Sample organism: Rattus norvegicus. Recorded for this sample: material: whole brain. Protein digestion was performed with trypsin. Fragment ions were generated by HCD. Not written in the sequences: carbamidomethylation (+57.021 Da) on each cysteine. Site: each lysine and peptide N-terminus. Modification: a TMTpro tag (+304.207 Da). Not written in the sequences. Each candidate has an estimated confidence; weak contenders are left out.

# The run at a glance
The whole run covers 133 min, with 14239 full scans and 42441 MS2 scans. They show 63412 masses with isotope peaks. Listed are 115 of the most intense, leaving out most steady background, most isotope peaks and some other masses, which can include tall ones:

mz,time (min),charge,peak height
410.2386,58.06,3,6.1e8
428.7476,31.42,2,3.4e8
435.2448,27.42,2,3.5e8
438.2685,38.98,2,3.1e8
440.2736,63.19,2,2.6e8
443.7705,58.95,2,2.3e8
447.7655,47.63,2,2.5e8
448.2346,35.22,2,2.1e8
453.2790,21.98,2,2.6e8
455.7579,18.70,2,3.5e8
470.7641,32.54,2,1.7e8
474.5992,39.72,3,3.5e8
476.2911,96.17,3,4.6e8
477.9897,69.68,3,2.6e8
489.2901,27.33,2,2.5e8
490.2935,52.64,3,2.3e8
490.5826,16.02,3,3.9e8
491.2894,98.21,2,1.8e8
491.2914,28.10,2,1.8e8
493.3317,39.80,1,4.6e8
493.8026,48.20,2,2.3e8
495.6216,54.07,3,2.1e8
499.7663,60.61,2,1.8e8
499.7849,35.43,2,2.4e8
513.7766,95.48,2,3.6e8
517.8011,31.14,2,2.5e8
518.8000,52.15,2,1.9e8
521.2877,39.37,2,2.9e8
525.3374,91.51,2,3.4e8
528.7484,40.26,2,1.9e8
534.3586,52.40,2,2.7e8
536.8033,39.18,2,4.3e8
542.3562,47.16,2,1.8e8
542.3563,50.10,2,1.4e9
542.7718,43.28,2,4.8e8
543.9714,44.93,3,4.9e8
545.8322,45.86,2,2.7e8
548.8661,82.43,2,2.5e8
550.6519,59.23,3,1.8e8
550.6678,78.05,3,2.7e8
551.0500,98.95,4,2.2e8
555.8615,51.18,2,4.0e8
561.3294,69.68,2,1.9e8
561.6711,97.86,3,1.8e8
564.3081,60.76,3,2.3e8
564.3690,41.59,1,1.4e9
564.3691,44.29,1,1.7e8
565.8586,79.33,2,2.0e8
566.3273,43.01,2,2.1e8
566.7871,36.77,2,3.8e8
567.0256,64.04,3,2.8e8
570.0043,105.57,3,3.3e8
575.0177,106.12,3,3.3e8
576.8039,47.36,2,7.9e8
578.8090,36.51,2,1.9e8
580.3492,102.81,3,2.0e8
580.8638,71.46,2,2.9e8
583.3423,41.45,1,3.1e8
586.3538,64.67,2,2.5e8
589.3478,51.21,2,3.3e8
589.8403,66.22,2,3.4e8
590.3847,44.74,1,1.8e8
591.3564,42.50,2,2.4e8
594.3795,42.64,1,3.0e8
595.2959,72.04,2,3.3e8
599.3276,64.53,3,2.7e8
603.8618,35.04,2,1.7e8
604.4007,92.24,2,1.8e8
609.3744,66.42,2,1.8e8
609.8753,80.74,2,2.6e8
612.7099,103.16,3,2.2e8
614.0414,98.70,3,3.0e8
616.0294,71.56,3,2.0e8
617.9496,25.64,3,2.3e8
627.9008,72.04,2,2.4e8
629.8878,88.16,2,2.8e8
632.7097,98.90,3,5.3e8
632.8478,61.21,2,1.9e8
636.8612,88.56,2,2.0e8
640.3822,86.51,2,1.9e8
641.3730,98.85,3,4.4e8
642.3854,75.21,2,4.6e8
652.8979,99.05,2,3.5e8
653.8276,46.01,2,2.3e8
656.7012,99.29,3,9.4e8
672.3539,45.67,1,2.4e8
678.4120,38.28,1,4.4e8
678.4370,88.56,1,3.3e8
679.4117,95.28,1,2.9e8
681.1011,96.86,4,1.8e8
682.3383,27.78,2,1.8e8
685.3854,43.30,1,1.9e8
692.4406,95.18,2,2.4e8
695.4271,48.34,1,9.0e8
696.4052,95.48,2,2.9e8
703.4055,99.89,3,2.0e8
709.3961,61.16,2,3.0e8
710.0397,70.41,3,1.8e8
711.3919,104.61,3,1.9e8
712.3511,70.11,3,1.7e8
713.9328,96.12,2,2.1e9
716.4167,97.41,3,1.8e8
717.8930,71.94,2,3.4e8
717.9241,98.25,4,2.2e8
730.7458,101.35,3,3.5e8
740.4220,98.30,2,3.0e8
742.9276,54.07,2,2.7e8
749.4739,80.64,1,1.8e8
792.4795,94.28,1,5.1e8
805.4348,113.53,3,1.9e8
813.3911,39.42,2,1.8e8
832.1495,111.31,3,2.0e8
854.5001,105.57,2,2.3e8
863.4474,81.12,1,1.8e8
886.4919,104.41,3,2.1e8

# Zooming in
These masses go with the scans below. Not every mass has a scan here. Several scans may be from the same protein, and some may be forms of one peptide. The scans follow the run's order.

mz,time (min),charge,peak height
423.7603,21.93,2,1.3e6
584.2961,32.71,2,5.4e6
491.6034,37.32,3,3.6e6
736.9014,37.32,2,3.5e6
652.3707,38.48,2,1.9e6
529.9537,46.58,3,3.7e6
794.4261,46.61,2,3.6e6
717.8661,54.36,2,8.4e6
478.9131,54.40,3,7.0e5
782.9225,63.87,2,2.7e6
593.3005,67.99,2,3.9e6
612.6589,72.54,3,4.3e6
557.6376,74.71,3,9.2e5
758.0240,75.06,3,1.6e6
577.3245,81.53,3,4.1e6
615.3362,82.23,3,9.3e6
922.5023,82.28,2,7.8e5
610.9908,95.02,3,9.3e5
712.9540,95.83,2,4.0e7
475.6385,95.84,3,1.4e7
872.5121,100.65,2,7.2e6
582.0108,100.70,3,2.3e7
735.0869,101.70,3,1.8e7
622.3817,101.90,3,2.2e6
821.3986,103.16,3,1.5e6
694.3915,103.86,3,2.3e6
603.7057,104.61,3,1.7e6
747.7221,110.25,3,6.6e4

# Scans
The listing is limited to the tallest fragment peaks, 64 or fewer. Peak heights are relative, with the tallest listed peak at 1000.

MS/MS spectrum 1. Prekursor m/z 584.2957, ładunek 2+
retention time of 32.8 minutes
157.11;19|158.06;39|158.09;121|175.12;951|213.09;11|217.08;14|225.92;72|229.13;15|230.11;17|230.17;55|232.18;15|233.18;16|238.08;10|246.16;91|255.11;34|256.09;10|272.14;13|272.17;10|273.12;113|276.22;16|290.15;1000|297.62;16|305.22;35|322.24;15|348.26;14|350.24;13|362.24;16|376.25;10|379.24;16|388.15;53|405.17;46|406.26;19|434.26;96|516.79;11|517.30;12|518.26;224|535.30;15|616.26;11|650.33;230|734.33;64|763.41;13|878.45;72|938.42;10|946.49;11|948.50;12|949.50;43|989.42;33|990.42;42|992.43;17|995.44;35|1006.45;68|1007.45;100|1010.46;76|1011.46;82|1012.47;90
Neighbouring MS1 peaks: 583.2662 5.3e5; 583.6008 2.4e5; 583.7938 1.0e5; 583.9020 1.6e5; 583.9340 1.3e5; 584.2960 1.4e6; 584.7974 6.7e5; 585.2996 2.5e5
Candidate: ETDIDDR 98%
Source protein: Phosphatidate cytidylyltransferase 1 (Cds1, O35052)
Peak annotations: 290.15 is y2; 175.12 is y1; 650.33 is b3; 518.26 is y4; 158.09 is y1-NH3; 273.12 is y2-NH3; 434.26 is b1; 878.45 is b5; 734.33 is y6; 388.15 is y3-NH3; 405.17 is y3; 305.22 is tag ion; 406.26 is a1; 157.11 is y1-H2O; 535.30 is b2; 217.08 is TD internal; 763.41 is b4; 272.14 is y2-H2O; 517.30 is b2-H2O; 616.26 is y5-NH3

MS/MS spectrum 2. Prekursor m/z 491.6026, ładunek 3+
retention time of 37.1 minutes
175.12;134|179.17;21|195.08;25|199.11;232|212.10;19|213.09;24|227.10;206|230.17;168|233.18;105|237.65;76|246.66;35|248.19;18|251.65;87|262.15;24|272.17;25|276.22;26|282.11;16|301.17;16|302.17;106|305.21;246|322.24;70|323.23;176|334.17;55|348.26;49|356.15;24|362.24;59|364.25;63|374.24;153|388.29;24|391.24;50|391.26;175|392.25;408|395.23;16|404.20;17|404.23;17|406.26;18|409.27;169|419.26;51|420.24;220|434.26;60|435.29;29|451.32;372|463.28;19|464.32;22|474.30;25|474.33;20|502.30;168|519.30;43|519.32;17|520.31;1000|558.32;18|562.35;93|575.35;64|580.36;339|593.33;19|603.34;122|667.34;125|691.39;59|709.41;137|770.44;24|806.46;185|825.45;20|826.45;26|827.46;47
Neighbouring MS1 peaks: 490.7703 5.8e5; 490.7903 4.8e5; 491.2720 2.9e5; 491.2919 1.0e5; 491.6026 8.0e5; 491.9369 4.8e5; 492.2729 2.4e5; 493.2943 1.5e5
Candidate: SQM(ox)PEEK 99%
Source protein: Plasma membrane calcium-transporting ATPase 2 (Atp2b2, P11506)
Peak annotations: 520.31 is b2; 392.25 is b1; 451.32 is y1; 580.36 is y2; 305.21 is tag ion; 199.11 is PE-CO internal; 227.10 is PE internal; 806.46 is y4; 502.30 is b2-H2O; 709.41 is y3; 667.34 is b3; 603.34 is b3-CH4SO; 562.35 is y2-H2O; 364.25 is a1; 691.39 is y3-H2O; 356.15 is PEE internal

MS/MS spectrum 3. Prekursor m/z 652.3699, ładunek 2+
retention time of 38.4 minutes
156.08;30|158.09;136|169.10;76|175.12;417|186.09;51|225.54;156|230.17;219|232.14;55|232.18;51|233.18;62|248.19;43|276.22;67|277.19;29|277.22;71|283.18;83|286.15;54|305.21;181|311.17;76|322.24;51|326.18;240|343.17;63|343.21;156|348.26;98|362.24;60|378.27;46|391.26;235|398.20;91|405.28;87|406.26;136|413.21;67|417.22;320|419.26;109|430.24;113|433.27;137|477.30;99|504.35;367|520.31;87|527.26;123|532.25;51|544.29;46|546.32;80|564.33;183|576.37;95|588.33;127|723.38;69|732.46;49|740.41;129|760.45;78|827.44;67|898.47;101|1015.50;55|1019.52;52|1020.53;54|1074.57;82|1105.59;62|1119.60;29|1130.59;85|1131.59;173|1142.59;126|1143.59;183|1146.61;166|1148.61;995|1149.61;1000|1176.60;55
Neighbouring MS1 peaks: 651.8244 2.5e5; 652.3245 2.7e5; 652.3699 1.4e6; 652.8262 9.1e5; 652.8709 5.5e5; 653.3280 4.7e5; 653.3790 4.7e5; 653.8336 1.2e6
Candidate: TASPVNSPAR 99%
Source protein: Fibronectin type III and SPRY domain-containing protein 1 (Fsd1, A0A9K3Y875)
Peak annotations: 175.12 is y1; 326.18 is y3-NH3; 564.33 is b3; 305.21 is tag ion; 343.21 is y3; 158.09 is y1-NH3; 406.26 is b1; 740.41 is y7; 527.26 is y5-NH3; 430.24 is y4; 898.47 is y9; 477.30 is b2; 398.20 is SPVN internal; 546.32 is b3-H2O; 760.45 is b5; 311.17 is PVN internal; 723.38 is y7-NH3; 413.21 is y4-NH3; 827.44 is y8; 732.46 is a5; 378.27 is a1; 544.29 is y5

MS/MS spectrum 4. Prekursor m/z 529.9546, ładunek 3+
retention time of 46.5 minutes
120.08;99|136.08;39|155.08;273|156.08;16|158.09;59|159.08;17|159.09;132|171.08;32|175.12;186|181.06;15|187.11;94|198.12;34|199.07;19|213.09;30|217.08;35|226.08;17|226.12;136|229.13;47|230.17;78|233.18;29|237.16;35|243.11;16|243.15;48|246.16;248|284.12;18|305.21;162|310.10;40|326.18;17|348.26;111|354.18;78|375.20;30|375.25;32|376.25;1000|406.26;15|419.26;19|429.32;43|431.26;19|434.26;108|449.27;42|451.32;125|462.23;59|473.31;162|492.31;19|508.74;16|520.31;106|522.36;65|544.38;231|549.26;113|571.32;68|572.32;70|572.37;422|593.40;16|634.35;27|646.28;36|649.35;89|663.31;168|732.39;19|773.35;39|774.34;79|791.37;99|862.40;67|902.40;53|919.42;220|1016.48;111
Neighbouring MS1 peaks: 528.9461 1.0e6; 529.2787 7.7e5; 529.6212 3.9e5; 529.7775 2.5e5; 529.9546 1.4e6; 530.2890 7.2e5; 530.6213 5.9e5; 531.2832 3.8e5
Candidate: APVPGAQNSSEAR 99%
Source protein: Stomatin-like protein 2, mitochondrial (Stoml2, Q4FZT0)
Peak annotations: 376.25 is b1; 572.37 is b3; 155.08 is PG internal; 246.16 is y2; 544.38 is a3; 919.42 is y9; 175.12 is y1; 663.31 is y6; 473.31 is b2; 305.21 is tag ion; 226.12 is PGA internal; 549.26 is y5; 348.26 is a1; 1016.48 is y10; 791.37 is y7; 774.34 is y7-NH3; 354.18 is PGAQ internal; 862.40 is y8; 158.09 is y1-NH3; 462.23 is y4; 902.40 is y9-NH3; 229.13 is y2-NH3; 773.35 is y7-H2O; 646.28 is y6-NH3; 217.08 is SE internal; 375.20 is y3; 199.07 is SE-H2O internal; 508.74 is y10^2; 243.11 is QN internal

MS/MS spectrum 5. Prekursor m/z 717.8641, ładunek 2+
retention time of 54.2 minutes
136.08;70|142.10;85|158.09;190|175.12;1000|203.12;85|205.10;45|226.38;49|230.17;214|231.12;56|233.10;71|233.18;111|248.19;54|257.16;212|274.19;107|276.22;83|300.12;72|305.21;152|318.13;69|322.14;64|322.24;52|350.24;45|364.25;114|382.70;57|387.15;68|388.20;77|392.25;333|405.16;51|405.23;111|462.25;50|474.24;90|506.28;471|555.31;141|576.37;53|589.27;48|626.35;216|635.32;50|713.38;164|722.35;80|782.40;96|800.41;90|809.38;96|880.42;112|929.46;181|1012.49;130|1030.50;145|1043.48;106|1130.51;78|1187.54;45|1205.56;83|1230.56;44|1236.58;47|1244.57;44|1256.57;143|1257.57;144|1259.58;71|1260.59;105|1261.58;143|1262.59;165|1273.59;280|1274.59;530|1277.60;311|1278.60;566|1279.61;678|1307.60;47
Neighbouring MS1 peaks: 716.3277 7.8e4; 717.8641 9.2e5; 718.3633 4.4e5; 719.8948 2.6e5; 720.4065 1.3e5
Candidate: SYASSETMVR 99%
Source protein: Glial fibrillary acidic protein (Gfap, P47819)
Peak annotations: 175.12 is y1; 506.28 is y4; 392.25 is b1; 626.35 is b3; 257.16 is y2-NH3; 158.09 is y1-NH3; 929.46 is b6; 713.38 is b4; 305.21 is tag ion; 1030.50 is b7; 555.31 is b2; 1012.49 is b7-H2O; 364.25 is a1; 880.42 is y8; 405.23 is y3; 274.19 is y2; 1043.48 is y9; 782.40 is b5-H2O; 809.38 is y7; 800.41 is b5; 203.12 is MV-CO internal; 722.35 is y6; 388.20 is y3-NH3; 300.12 is SET-H2O internal; 233.10 is TM internal; 136.08 is Imm-Y; 318.13 is SET internal; 322.14 is YAS internal; 231.12 is MV internal; 405.16 is SSET internal; 635.32 is y5; 205.10 is TM-CO internal

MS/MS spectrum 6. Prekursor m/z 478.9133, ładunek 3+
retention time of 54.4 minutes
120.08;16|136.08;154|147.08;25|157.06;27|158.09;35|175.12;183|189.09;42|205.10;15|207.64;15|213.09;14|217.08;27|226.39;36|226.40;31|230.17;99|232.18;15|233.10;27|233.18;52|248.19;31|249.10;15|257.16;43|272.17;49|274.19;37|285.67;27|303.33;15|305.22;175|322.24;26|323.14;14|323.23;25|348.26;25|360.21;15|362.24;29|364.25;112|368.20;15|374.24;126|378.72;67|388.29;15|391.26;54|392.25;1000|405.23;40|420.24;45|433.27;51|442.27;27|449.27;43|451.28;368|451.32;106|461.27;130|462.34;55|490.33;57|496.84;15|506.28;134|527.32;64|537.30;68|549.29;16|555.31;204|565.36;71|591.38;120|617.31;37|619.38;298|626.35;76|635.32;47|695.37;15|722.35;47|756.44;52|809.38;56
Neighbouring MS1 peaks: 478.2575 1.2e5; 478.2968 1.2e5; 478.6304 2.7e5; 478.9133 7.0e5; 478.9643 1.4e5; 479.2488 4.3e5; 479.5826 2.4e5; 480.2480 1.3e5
Same neutral mass as scan 5, in a different charge state and at about the same time. Shared peaks include scan 5's b3, y1, y2, y3, y4, y5, y6 and y7.
Candidate: SYASSETMVR 99%
Source protein: Glial fibrillary acidic protein (Gfap, P47819)
Peak annotations: 392.25 is b1; 555.31 is b2; 175.12 is y1; 305.22 is tag ion; 136.08 is Imm-Y; 506.28 is y4; 364.25 is a1; 626.35 is b3; 537.30 is b2-H2O; 527.32 is a2; 809.38 is y7; 635.32 is y5; 722.35 is y6; 257.16 is y2-NH3; 189.09 is SE-CO internal; 405.23 is y3; 617.31 is y5-H2O; 274.19 is y2; 158.09 is y1-NH3; 217.08 is SE internal; 233.10 is TM internal; 205.10 is TM-CO internal; 695.37 is b4-H2O

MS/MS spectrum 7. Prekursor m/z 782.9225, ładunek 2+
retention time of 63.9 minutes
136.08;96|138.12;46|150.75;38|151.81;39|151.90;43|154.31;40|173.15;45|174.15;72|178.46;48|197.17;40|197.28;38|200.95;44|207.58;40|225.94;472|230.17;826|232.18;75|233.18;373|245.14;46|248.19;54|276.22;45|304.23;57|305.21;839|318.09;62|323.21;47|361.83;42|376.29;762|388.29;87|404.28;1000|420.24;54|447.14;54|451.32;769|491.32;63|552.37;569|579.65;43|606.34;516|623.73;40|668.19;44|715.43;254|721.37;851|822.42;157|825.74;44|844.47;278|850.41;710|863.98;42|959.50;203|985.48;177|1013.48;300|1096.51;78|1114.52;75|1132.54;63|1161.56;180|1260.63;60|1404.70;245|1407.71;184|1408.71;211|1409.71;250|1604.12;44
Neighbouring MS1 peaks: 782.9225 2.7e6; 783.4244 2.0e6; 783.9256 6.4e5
Candidate: VSDDEYTK 99%
Source protein: cGMP-dependent 3',5'-cyclic phosphodiesterase (Pde2a, Q01062)
Peak annotations: 404.28 is b1; 721.37 is b4; 305.21 is tag ion; 451.32 is y1; 376.29 is a1; 850.41 is b5; 552.37 is y2; 606.34 is b3; 1013.48 is b6; 844.47 is y4; 715.43 is y3; 959.50 is y5; 1161.56 is y7; 985.48 is a6; 822.42 is a5; 136.08 is Imm-Y; 1096.51 is b7-H2O; 1114.52 is b7; 491.32 is b2; 318.09 is SDD internal; 447.14 is SDDE internal

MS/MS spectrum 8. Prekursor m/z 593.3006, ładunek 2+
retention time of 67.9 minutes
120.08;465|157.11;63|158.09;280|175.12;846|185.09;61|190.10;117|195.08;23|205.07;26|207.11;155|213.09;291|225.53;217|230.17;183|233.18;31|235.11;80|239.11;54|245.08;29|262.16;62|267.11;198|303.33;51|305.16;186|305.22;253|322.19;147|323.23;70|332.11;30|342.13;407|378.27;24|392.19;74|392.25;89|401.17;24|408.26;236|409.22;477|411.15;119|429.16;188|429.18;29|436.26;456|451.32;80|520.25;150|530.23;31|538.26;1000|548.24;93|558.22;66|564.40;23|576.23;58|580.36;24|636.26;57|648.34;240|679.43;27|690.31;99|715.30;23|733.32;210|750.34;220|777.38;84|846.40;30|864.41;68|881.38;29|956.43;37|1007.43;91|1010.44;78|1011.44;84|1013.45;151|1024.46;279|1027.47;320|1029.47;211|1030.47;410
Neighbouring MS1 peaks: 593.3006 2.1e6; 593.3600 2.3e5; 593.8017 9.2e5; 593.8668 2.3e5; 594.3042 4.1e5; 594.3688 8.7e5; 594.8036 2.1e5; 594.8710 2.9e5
Candidate: MPDESFR 98%
Source protein: Plasma membrane calcium-transporting ATPase 2 (Atp2b2, P11506)
Peak annotations: 538.26 is y4; 175.12 is y1; 409.22 is y3; 120.08 is Imm-F; 436.26 is b1; 342.13 is PDE internal; 213.09 is PD internal; 158.09 is y1-NH3; 305.22 is tag ion; 648.34 is b3; 408.26 is a1; 750.34 is y6; 733.32 is y6-NH3; 429.16 is PDES internal; 305.16 is y2-NH3; 207.11 is SF-CO internal; 520.25 is y4-H2O; 322.19 is y2; 777.38 is b4; 235.11 is SF internal; 392.19 is y3-NH3; 864.41 is b5; 157.11 is y1-H2O; 185.09 is PD-CO internal; 576.23 is PDESF internal; 636.26 is y5-NH3; 332.11 is DES internal; 846.40 is b5-H2O; 245.08 is DE internal

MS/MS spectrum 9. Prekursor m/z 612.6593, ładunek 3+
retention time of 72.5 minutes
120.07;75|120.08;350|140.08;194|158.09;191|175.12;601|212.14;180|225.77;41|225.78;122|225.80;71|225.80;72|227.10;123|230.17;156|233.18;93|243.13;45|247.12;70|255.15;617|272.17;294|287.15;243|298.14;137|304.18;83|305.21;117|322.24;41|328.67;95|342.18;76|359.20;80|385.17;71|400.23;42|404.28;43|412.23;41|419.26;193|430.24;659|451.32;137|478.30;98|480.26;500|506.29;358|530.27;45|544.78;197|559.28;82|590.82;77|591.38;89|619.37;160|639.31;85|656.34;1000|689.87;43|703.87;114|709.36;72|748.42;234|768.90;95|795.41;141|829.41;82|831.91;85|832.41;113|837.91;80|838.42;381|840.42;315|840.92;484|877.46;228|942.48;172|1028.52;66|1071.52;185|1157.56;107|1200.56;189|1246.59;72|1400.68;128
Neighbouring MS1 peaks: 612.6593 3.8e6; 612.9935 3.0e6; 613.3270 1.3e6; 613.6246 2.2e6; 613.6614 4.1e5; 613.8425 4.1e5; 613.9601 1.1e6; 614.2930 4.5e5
Candidate: NSLEEFRPEASPR 99%
Source protein: Transmembrane and coiled-coil domain family 3 (Tmcc3, A0ABK0LNJ4)
Peak annotations: 656.34 is y6; 430.24 is y4; 255.15 is y2-NH3; 175.12 is y1; 480.26 is y8^2; 506.29 is b2; 120.08 is Imm-F; 272.17 is y2; 748.42 is b4; 877.46 is b5; 544.78 is y9^2; 419.26 is b1; 158.09 is y1-NH3; 1200.56 is y10-NH3; 1071.52 is y9-NH3; 942.48 is y8-NH3; 619.37 is b3; 795.41 is y7-NH3; 298.14 is PEA internal; 1400.68 is y12-NH3; 227.10 is PE internal; 305.21 is tag ion; 703.87 is b9^2; 478.30 is a2; 328.67 is y6^2; 591.38 is a3; 639.31 is y6-NH3; 304.18 is FR internal; 559.28 is y5; 359.20 is y3; 590.82 is b7^2; 342.18 is y3-NH3; 709.36 is y12^2; 385.17 is PEAS internal; 530.27 is EFRP internal; 243.13 is LE internal; 412.23 is y4-H2O

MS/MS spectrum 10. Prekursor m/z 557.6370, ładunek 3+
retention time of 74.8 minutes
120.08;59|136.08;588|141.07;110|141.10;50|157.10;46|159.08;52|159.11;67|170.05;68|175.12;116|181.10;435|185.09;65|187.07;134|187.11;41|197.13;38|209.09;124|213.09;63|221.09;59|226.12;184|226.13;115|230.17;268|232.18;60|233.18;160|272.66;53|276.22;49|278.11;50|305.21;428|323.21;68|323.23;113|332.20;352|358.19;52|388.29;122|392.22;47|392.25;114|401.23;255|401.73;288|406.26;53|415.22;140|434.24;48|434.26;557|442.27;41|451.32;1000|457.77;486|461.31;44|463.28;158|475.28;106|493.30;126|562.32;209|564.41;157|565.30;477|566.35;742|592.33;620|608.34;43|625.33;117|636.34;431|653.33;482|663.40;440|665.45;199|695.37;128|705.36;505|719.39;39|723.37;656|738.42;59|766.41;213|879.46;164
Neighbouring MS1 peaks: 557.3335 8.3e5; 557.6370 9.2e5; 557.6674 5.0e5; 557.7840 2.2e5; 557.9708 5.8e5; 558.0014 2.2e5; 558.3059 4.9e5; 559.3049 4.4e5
Candidate: EMASVGEPDK 99%
Source protein: F-actin monooxygenase (Mical3, A0A8I6A4K7)
Peak annotations: 451.32 is y1; 566.35 is y2; 723.37 is b4; 434.26 is b1; 705.36 is b4-H2O; 565.30 is b2; 663.40 is y3; 636.34 is b3; 305.21 is tag ion; 332.20 is y3^2; 879.46 is b6; 187.07 is GE internal; 695.37 is a4; 141.07 is AS-H2O internal; 159.11 is SV-CO internal; 185.09 is PD-CO internal; 213.09 is PD internal; 406.26 is a1; 159.08 is AS internal; 157.10 is VG internal; 608.34 is a3; 187.11 is SV internal

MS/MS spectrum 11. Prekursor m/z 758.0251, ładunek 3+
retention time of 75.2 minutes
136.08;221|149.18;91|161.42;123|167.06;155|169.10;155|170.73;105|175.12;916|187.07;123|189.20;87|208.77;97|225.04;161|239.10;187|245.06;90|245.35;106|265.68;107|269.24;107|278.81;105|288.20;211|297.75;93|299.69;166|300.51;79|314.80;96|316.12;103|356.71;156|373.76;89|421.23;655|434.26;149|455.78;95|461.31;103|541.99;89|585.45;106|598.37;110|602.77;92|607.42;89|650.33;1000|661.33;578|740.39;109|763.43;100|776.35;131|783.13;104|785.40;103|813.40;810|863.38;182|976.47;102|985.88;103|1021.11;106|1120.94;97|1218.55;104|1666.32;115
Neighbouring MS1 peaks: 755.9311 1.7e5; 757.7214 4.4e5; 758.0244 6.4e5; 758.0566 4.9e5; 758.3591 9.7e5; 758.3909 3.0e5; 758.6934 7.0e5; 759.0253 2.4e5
Candidate: ETDYPAGEELSDSGQVDR 90%
Source protein: C-Jun-amino-terminal kinase-interacting protein 4 (Spag9, A0A0G2K6E8)
Peak annotations: 650.33 is b3; 175.12 is y1; 813.40 is b4; 661.33 is y6; 136.08 is Imm-Y; 863.38 is y8; 169.10 is PA internal; 434.26 is b1; 776.35 is y7; 187.07 is GE internal; 316.12 is GEE internal; 785.40 is a4; 976.47 is y9

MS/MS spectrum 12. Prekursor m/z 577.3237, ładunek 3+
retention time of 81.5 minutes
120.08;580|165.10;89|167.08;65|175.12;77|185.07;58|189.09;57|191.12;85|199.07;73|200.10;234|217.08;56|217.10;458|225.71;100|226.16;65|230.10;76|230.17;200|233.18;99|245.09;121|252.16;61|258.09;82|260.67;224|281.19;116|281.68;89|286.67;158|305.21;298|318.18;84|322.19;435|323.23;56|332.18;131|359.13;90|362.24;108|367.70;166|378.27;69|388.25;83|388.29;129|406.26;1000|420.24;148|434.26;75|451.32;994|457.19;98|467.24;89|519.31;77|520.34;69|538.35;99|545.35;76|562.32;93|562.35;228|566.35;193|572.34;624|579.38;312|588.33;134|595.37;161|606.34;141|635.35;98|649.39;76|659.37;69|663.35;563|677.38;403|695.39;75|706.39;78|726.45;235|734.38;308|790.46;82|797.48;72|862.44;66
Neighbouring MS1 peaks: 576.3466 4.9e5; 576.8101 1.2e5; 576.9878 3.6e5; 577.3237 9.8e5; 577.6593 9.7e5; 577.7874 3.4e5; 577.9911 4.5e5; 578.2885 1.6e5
Candidate: DVSALESEGSK 99%
Source protein: C-Jun-amino-terminal kinase-interacting protein 4 (Spag9, A0A0G2K6E8)
Peak annotations: 451.32 is y1; 677.38 is b4; 305.21 is tag ion; 260.67 is y2-H2O^2; 595.37 is y3; 420.24 is b1; 606.34 is b3; 588.33 is b3-H2O; 538.35 is y2; 790.46 is b5; 519.31 is b2; 649.39 is a4; 659.37 is b4-H2O; 520.34 is y2-H2O; 226.16 is y1^2

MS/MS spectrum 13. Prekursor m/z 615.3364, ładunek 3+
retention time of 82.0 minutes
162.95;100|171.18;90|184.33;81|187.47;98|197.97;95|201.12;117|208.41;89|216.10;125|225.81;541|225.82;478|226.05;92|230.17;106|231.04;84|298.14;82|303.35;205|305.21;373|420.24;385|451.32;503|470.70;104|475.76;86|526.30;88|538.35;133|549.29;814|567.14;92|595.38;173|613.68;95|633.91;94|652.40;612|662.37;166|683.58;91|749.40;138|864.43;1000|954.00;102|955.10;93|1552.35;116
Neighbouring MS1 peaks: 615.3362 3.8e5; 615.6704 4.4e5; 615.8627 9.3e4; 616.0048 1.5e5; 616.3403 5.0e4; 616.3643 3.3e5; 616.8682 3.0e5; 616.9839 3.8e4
Candidate: DELSDISQGGSK 99%
Source protein: C-Jun-amino-terminal kinase-interacting protein 4 (Spag9, A0A0G2K6E8)
Peak annotations: 864.43 is b5; 549.29 is b2; 652.40 is y4; 451.32 is y1; 420.24 is b1; 305.21 is tag ion; 595.38 is y3; 662.37 is b3; 749.40 is b4; 538.35 is y2; 216.10 is SQ internal; 201.12 is LS internal

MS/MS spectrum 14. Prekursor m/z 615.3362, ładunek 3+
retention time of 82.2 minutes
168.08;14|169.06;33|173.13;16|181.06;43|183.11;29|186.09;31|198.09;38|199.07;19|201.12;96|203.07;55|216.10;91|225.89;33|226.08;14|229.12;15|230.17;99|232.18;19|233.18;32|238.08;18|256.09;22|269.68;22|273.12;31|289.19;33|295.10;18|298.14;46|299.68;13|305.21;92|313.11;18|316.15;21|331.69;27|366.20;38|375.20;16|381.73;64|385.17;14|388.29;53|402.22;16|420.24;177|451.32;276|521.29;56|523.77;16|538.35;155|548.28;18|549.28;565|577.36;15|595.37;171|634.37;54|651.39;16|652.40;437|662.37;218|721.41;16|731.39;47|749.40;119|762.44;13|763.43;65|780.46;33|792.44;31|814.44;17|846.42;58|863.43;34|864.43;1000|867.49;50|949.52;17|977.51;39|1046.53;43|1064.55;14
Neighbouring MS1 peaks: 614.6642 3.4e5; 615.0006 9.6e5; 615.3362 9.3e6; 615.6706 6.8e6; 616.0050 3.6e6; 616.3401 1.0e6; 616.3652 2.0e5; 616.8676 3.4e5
The same precursor as scan 13 and at about the same time. The peaks in common include that scan's b2, b3, b4, b5, y1, y2, y3 and y4.
Candidate: DELSDISQGGSK 99%
Source protein: C-Jun-amino-terminal kinase-interacting protein 4 (Spag9, A0A0G2K6E8)
Peak annotations: 864.43 is b5; 549.28 is b2; 652.40 is y4; 451.32 is y1; 662.37 is b3; 420.24 is b1; 595.37 is y3; 538.35 is y2; 749.40 is b4; 201.12 is LS internal; 305.21 is tag ion; 216.10 is SQ internal; 763.43 is y5-NH3; 381.73 is y5-H2O^2; 846.42 is b5-H2O; 521.29 is a2; 203.07 is SD internal; 634.37 is a3; 867.49 is y6; 731.39 is b4-H2O; 298.14 is LSD-H2O internal; 1046.53 is b7-H2O; 977.51 is b6; 198.09 is SQ-H2O internal; 780.46 is y5; 289.19 is y3-H2O^2; 186.09 is QG internal; 273.12 is SQG internal; 183.11 is LS-H2O internal; 269.68 is y2^2; 316.15 is LSD internal; 949.52 is a6; 721.41 is a4; 173.13 is LS-CO internal; 229.12 is DI internal; 577.36 is y3-H2O; 1064.55 is b7; 762.44 is y5-H2O

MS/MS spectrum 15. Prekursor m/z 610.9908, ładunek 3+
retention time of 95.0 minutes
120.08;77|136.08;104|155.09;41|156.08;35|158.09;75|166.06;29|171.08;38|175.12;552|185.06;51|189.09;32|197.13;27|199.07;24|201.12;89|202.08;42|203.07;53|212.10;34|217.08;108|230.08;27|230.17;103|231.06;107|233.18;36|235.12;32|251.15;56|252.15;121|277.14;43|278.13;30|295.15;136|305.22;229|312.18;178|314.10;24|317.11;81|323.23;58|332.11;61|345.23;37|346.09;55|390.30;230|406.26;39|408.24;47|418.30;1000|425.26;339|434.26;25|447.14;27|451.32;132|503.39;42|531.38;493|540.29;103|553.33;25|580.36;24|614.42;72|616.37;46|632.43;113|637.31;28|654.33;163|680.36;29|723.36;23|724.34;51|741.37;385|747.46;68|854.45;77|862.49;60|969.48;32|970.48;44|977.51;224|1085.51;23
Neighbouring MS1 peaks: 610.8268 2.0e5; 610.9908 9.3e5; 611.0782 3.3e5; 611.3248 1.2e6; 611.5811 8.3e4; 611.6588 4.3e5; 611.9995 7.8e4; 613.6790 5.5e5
Candidate: LLTDDDLSNDIHR 99%
Source protein: 25/26-hydroxycholesterol 7alpha-hydroxylase (Cyp7b1, A6IHA6)
Peak annotations: 418.30 is b1; 175.12 is y1; 531.38 is b2; 741.37 is y6; 425.26 is y3; 390.30 is a1; 305.22 is tag ion; 977.51 is b6; 312.18 is y2; 654.33 is y5; 295.15 is y2-NH3; 632.43 is b3; 217.08 is TD internal; 231.06 is DD internal; 540.29 is y4; 201.12 is LS internal; 317.11 is SND internal; 854.45 is y7; 158.09 is y1-NH3; 614.42 is b3-H2O; 747.46 is b4; 332.11 is TDD internal; 862.49 is b5; 251.15 is IH internal; 346.09 is DDD internal; 203.07 is DD-CO internal; 724.34 is y6-NH3; 408.24 is y3-NH3; 202.08 is SN internal; 503.39 is a2; 189.09 is TD-CO internal; 969.48 is y8; 637.31 is y5-NH3; 447.14 is TDDD internal; 230.08 is ND internal; 199.07 is TD-H2O internal; 314.10 is TDD-H2O internal; 723.36 is y6-H2O

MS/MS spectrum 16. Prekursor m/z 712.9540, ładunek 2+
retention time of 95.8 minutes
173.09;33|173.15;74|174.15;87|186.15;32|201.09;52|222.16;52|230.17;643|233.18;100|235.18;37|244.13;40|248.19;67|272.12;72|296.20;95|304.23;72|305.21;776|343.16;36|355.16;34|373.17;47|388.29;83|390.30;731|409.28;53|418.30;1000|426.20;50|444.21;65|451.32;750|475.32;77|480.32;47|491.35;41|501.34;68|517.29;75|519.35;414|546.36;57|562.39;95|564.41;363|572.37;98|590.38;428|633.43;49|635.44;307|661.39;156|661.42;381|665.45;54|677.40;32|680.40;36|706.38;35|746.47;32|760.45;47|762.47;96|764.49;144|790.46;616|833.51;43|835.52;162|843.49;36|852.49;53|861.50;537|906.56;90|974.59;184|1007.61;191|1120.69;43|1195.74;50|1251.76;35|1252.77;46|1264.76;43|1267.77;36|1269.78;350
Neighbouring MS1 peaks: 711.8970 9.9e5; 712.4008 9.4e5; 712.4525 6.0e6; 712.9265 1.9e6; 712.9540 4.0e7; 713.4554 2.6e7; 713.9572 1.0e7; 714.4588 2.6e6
Candidate: ITAAEALK 90% or LTAAEALK 10%
Mass alone cannot separate the I and L versions.
Source protein: Calcium/calmodulin-dependent protein kinase type II subunit alpha (Camk2a, P11275)
Peak annotations, taking the likeliest candidate: 418.30 is b1; 305.21 is tag ion; 451.32 is y1; 390.30 is a1; 790.46 is b5; 861.50 is b6; 590.38 is b3; 519.35 is b2; 661.42 is b4; 564.41 is y2; 635.44 is y3; 1007.61 is y7; 974.59 is b7; 835.52 is y5; 764.49 is y4; 572.37 is b3-H2O; 762.47 is a5; 562.39 is a3; 906.56 is y6; 272.12 is AAE internal; 501.34 is b2-H2O; 201.09 is AE internal; 633.43 is a4; 373.17 is TAAE internal; 833.51 is a6; 491.35 is a2; 244.13 is TAA internal; 843.49 is b6-H2O; 343.16 is AAEA internal; 173.09 is TA internal; 746.47 is y4-H2O

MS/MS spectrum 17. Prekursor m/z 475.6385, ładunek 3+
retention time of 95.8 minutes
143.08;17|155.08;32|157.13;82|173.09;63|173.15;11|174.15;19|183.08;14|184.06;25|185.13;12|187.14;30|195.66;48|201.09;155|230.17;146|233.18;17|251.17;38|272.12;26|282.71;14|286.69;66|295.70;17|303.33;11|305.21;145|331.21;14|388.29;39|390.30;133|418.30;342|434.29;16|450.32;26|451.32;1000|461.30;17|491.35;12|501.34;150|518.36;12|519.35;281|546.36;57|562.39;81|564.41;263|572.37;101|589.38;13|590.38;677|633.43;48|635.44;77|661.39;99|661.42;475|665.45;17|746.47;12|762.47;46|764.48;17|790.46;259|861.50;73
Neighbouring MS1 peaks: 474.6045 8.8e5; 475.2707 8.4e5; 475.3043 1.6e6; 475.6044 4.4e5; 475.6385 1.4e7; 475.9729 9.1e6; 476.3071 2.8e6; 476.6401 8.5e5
The same neutral mass as scan 16, at another charge and at about the same time. Recurring here: scan 16's b3, b4, b5, b6, y1, y2, y3 and y4.
Candidate: ITAAEALK 90% or LTAAEALK 10%
Mass alone cannot separate the I and L versions.
Source protein: Calcium/calmodulin-dependent protein kinase type II subunit alpha (Camk2a, P11275)
Peak annotations, taking the likeliest candidate: 451.32 is y1; 590.38 is b3; 661.42 is b4; 418.30 is b1; 519.35 is b2; 564.41 is y2; 790.46 is b5; 201.09 is AE internal; 501.34 is b2-H2O; 305.21 is tag ion; 390.30 is a1; 572.37 is b3-H2O; 157.13 is AL-CO internal; 562.39 is a3; 635.44 is y3; 861.50 is b6; 173.09 is TA internal; 633.43 is a4; 762.47 is a5; 155.08 is TA-H2O internal; 272.12 is AAE internal; 764.48 is y4; 143.08 is AA internal; 434.29 is y1-NH3; 183.08 is AE-H2O internal; 282.71 is y2^2; 491.35 is a2; 746.47 is y4-H2O; 185.13 is AL internal

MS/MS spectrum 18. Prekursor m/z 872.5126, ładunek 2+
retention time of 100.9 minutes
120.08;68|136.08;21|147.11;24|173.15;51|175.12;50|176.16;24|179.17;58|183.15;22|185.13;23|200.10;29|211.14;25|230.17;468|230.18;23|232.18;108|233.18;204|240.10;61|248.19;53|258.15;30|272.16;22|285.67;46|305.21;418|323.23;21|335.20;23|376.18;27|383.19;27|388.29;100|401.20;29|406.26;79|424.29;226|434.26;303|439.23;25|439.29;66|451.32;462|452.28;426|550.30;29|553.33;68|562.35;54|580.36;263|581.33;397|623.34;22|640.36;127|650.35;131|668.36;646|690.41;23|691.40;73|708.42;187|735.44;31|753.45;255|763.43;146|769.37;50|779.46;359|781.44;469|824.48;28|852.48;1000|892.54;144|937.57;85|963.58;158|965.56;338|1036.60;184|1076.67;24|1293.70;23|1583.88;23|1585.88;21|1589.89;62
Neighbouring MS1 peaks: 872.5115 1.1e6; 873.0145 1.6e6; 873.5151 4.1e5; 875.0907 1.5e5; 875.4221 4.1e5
Candidate: FESIAIAQEK 99%
Source protein: Transmembrane protein 65 (Tmem65, A0ABK0KZ79)
Peak annotations: 852.48 is b5; 668.36 is b3; 781.44 is b4; 451.32 is y1; 452.28 is b1; 305.21 is tag ion; 581.33 is b2; 779.46 is y4; 965.56 is b6; 580.36 is y2; 753.45 is a4; 424.29 is a1; 708.42 is y3; 1036.60 is b7; 963.58 is y6; 763.43 is b4-H2O; 892.54 is y5; 650.35 is b3-H2O; 640.36 is a3; 937.57 is a6; 691.40 is y3-NH3; 120.08 is Imm-F; 553.33 is a2; 562.35 is y2-H2O; 401.20 is ESIA internal; 200.10 is AQ internal; 824.48 is a5; 1076.67 is y7; 690.41 is y3-H2O; 1293.70 is b9; 185.13 is IA internal; 272.16 is SIA internal

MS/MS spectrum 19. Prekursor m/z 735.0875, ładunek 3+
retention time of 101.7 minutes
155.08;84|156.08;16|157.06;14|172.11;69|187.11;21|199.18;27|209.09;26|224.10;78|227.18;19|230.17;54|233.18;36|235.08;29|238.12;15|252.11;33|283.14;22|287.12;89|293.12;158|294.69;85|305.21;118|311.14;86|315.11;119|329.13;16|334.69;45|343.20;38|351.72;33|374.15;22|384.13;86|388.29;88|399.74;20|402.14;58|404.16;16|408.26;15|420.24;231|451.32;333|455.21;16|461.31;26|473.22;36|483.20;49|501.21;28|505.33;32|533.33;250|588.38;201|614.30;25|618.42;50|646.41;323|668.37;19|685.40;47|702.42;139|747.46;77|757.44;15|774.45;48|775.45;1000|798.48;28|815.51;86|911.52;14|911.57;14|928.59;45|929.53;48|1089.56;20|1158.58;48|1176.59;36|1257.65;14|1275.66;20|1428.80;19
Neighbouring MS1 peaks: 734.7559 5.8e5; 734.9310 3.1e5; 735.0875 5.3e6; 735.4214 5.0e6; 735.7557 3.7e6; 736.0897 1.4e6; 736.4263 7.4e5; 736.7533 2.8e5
Candidate: DLLEPGCSVLLNHK 99%
Source protein: 26S proteasome regulatory subunit 4 (Psmc1, P62193)
Peak annotations: 775.45 is b4; 451.32 is y1; 646.41 is b3; 533.33 is b2; 420.24 is b1; 588.38 is y2; 702.42 is y3; 315.11 is PGC internal; 305.21 is tag ion; 815.51 is y4; 294.69 is y2^2; 155.08 is PG internal; 747.46 is a4; 402.14 is PGCS internal; 618.42 is a3; 1158.58 is b8-H2O; 929.53 is b6; 685.40 is y3-NH3; 928.59 is y5; 343.20 is y3-NH3^2; 1176.59 is b8; 351.72 is y3^2; 252.11 is NH internal; 505.33 is a2; 798.48 is y4-NH3; 501.21 is PGCSV internal; 199.18 is LL-CO internal; 614.30 is PGCSVL internal; 187.11 is SV internal; 399.74 is y4-NH3^2; 1089.56 is b7; 1275.66 is b9; 227.18 is LL internal; 1428.80 is y10; 404.16 is GCSV internal; 408.26 is y4^2; 757.44 is b4-H2O; 911.52 is b6-H2O; 1257.65 is b9-H2O; 911.57 is y5-NH3

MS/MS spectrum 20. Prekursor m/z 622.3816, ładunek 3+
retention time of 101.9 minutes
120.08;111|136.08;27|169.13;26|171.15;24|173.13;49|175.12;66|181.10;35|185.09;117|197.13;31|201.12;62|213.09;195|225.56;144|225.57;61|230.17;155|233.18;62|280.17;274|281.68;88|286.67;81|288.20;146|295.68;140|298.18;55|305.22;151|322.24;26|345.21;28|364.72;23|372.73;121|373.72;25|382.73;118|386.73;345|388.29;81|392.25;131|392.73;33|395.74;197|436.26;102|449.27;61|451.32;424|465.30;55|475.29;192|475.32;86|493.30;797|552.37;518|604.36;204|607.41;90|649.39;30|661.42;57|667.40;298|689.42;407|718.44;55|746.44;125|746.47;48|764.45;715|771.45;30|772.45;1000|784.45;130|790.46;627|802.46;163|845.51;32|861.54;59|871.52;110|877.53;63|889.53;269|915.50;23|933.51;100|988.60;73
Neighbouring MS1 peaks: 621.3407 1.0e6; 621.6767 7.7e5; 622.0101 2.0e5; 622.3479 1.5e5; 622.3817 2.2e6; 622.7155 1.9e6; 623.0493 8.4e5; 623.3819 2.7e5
Candidate: STPVTVVLPDTK 99%
Source protein: 116 kDa U5 small nuclear ribonucleoprotein component (Eftud2, F1LM66)
Peak annotations: 772.45 is b5-H2O; 493.30 is b2; 764.45 is y4; 790.46 is b5; 552.37 is y2; 451.32 is y1; 689.42 is b4; 667.40 is y3; 280.17 is TPV-H2O internal; 889.53 is b6; 213.09 is PD internal; 475.29 is b2-H2O; 305.22 is tag ion; 392.25 is b1; 746.44 is y4-H2O; 382.73 is y4^2; 185.09 is PD-CO internal; 871.52 is b6-H2O; 988.60 is b7; 877.53 is y5; 201.12 is VT internal; 861.54 is a6; 661.42 is a4; 298.18 is TPV internal; 465.30 is a2; 173.13 is VT-CO internal; 197.13 is PV internal; 649.39 is y3-H2O; 169.13 is PV-CO internal; 373.72 is y4-H2O^2

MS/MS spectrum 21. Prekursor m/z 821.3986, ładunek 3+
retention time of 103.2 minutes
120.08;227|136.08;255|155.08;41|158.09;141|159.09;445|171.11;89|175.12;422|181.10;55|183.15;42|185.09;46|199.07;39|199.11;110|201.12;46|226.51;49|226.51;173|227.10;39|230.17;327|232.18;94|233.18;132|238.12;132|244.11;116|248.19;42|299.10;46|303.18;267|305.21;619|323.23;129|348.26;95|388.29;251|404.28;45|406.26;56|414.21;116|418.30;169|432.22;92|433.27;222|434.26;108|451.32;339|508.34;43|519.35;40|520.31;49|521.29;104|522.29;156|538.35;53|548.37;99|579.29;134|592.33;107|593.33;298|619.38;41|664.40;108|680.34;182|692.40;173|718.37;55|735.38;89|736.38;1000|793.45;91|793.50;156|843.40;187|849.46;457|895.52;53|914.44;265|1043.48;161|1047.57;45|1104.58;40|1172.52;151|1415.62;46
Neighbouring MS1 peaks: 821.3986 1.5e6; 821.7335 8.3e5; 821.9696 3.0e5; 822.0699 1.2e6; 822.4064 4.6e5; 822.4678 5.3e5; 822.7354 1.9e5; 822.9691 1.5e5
Candidate: QSTDLPTGWEEAYTFEGAR 99%
Source protein: Pleckstrin homology domain containing A5 (Plekha5, E9PTG5)
Peak annotations: 736.38 is b4; 305.21 is tag ion; 849.46 is b5; 159.09 is Imm-W; 175.12 is y1; 303.18 is y3; 914.44 is y8; 136.08 is Imm-Y; 120.08 is Imm-F; 433.27 is b1; 843.40 is y7; 680.34 is y6; 1043.48 is y9; 1172.52 is y10; 158.09 is y1-NH3; 579.29 is y5; 414.21 is y4-H2O; 244.11 is GW internal; 199.11 is PT internal; 432.22 is y4; 171.11 is PT-CO internal; 718.37 is b4-H2O; 181.10 is PT-H2O internal; 520.31 is b2; 1415.62 is y12; 1047.57 is b7; 1104.58 is b8

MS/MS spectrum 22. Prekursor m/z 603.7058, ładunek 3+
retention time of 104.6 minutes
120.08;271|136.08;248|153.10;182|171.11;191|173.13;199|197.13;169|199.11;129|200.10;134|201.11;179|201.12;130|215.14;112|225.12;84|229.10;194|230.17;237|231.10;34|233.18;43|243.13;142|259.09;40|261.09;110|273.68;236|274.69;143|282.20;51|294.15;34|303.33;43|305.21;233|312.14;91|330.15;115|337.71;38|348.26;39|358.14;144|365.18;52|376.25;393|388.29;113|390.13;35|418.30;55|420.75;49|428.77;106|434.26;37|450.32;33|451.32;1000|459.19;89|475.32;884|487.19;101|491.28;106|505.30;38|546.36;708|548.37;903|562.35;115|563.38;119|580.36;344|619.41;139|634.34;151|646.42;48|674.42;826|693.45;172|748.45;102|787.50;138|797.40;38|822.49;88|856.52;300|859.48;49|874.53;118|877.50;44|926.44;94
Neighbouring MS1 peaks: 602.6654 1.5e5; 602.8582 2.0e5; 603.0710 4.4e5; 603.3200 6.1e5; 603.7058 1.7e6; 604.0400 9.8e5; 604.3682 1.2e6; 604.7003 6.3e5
Candidate: AVAQLSLELEK 99%
Source protein: Coiled-coil domain-containing protein 127 (Ccdc127, Q6PEB9)
Peak annotations: 451.32 is y1; 475.32 is b2; 674.42 is b4; 546.36 is b3; 376.25 is b1; 580.36 is y2; 856.52 is b6-H2O; 305.21 is tag ion; 173.13 is LS-CO internal; 171.11 is VA internal; 693.45 is y3; 243.13 is LE internal; 787.50 is b5; 200.10 is AQ internal; 201.12 is LS internal; 874.53 is b6; 562.35 is y2-H2O; 215.14 is LE-CO internal; 822.49 is y4; 225.12 is LE-H2O internal; 646.42 is a4; 348.26 is a1

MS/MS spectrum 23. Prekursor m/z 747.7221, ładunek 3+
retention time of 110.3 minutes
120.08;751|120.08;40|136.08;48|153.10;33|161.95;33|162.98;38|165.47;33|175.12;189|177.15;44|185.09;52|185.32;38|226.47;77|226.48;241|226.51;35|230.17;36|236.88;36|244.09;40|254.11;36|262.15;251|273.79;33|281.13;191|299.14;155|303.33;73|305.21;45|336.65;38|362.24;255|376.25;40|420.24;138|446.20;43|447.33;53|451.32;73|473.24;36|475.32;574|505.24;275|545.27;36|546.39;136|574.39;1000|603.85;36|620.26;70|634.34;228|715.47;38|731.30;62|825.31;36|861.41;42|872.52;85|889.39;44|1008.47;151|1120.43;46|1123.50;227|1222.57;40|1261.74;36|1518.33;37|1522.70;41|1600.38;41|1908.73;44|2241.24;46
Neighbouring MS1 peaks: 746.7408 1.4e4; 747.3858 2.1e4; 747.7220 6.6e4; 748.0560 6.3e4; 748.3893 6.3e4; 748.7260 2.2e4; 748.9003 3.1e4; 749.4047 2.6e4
Candidate: GLVPSNFVDFIQDNESR 99%
Source protein: RIMS-binding protein 2 (Rimbp2, Q9JIR1)
Peak annotations: 574.39 is b3; 120.08 is Imm-F; 475.32 is b2; 505.24 is y4; 362.24 is b1; 262.15 is y2; 1123.50 is y9; 281.13 is PSN-H2O internal; 175.12 is y1; 299.14 is PSN internal; 1008.47 is y8; 546.39 is a3; 872.52 is b6; 620.26 is y5; 731.30 is y6-NH3; 447.33 is a2; 185.09 is PS internal; 305.21 is tag ion; 446.20 is PSNF internal; 861.41 is y7; 1222.57 is y10; 244.09 is QD internal; 545.27 is PSNFV internal

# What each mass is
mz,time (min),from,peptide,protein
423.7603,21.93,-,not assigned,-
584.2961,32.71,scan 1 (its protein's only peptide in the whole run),ETDIDDR,Cds1 (rests on one peptide)
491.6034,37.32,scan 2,SQM(ox)PEEK,Atp2b2
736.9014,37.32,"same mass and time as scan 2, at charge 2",SQM(ox)PEEK,Atp2b2
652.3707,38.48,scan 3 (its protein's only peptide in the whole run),TASPVNSPAR,Fsd1 (rests on one peptide)
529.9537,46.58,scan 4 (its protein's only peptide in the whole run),APVPGAQNSSEAR,Stoml2 (rests on one peptide)
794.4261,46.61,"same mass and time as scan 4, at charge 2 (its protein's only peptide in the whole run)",APVPGAQNSSEAR,Stoml2 (rests on one peptide)
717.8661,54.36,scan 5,SYASSETMVR,Gfap
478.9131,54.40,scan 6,SYASSETMVR,Gfap
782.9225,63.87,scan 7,VSDDEYTK,Pde2a
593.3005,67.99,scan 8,MPDESFR,Atp2b2
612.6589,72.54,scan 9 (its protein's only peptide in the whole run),NSLEEFRPEASPR,Tmcc3 (rests on one peptide)
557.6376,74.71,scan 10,EMASVGEPDK,Mical3
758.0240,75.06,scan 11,ETDYPAGEELSDSGQVDR,Spag9
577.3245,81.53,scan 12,DVSALESEGSK,Spag9
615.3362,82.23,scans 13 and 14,DELSDISQGGSK,Spag9
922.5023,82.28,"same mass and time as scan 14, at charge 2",DELSDISQGGSK,Spag9
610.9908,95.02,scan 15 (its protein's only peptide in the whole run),LLTDDDLSNDIHR,Cyp7b1 (rests on one peptide)
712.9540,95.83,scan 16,ITAAEALK,Camk2a
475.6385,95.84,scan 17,ITAAEALK,Camk2a
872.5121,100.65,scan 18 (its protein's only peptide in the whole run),FESIAIAQEK,Tmem65 (rests on one peptide)
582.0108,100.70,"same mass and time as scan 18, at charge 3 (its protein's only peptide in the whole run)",FESIAIAQEK,Tmem65 (rests on one peptide)
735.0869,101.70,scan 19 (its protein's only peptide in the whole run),DLLEPGCSVLLNHK,Psmc1 (rests on one peptide)
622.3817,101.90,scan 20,STPVTVVLPDTK,Eftud2
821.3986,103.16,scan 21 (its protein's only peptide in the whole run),QSTDLPTGWEEAYTFEGAR,Plekha5 (rests on one peptide)
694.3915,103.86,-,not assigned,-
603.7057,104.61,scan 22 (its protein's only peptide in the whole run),AVAQLSLELEK,Ccdc127 (rests on one peptide)
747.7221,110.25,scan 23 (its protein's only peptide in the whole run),GLVPSNFVDFIQDNESR,Rimbp2 (rests on one peptide)

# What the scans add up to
- Scans 2 and 8: 2 peptides of Plasma membrane calcium-transporting ATPase 2 (Atp2b2, P11506). These scans cover residues 589-595 and 615-621 of its 1243 residues.
- Scans 11, 12, 13 and 14: 3 peptides of C-Jun-amino-terminal kinase-interacting protein 4 (Spag9, A0A0G2K6E8). These scans cover residues 262-273, 719-729 and 807-824 of its 1352 residues.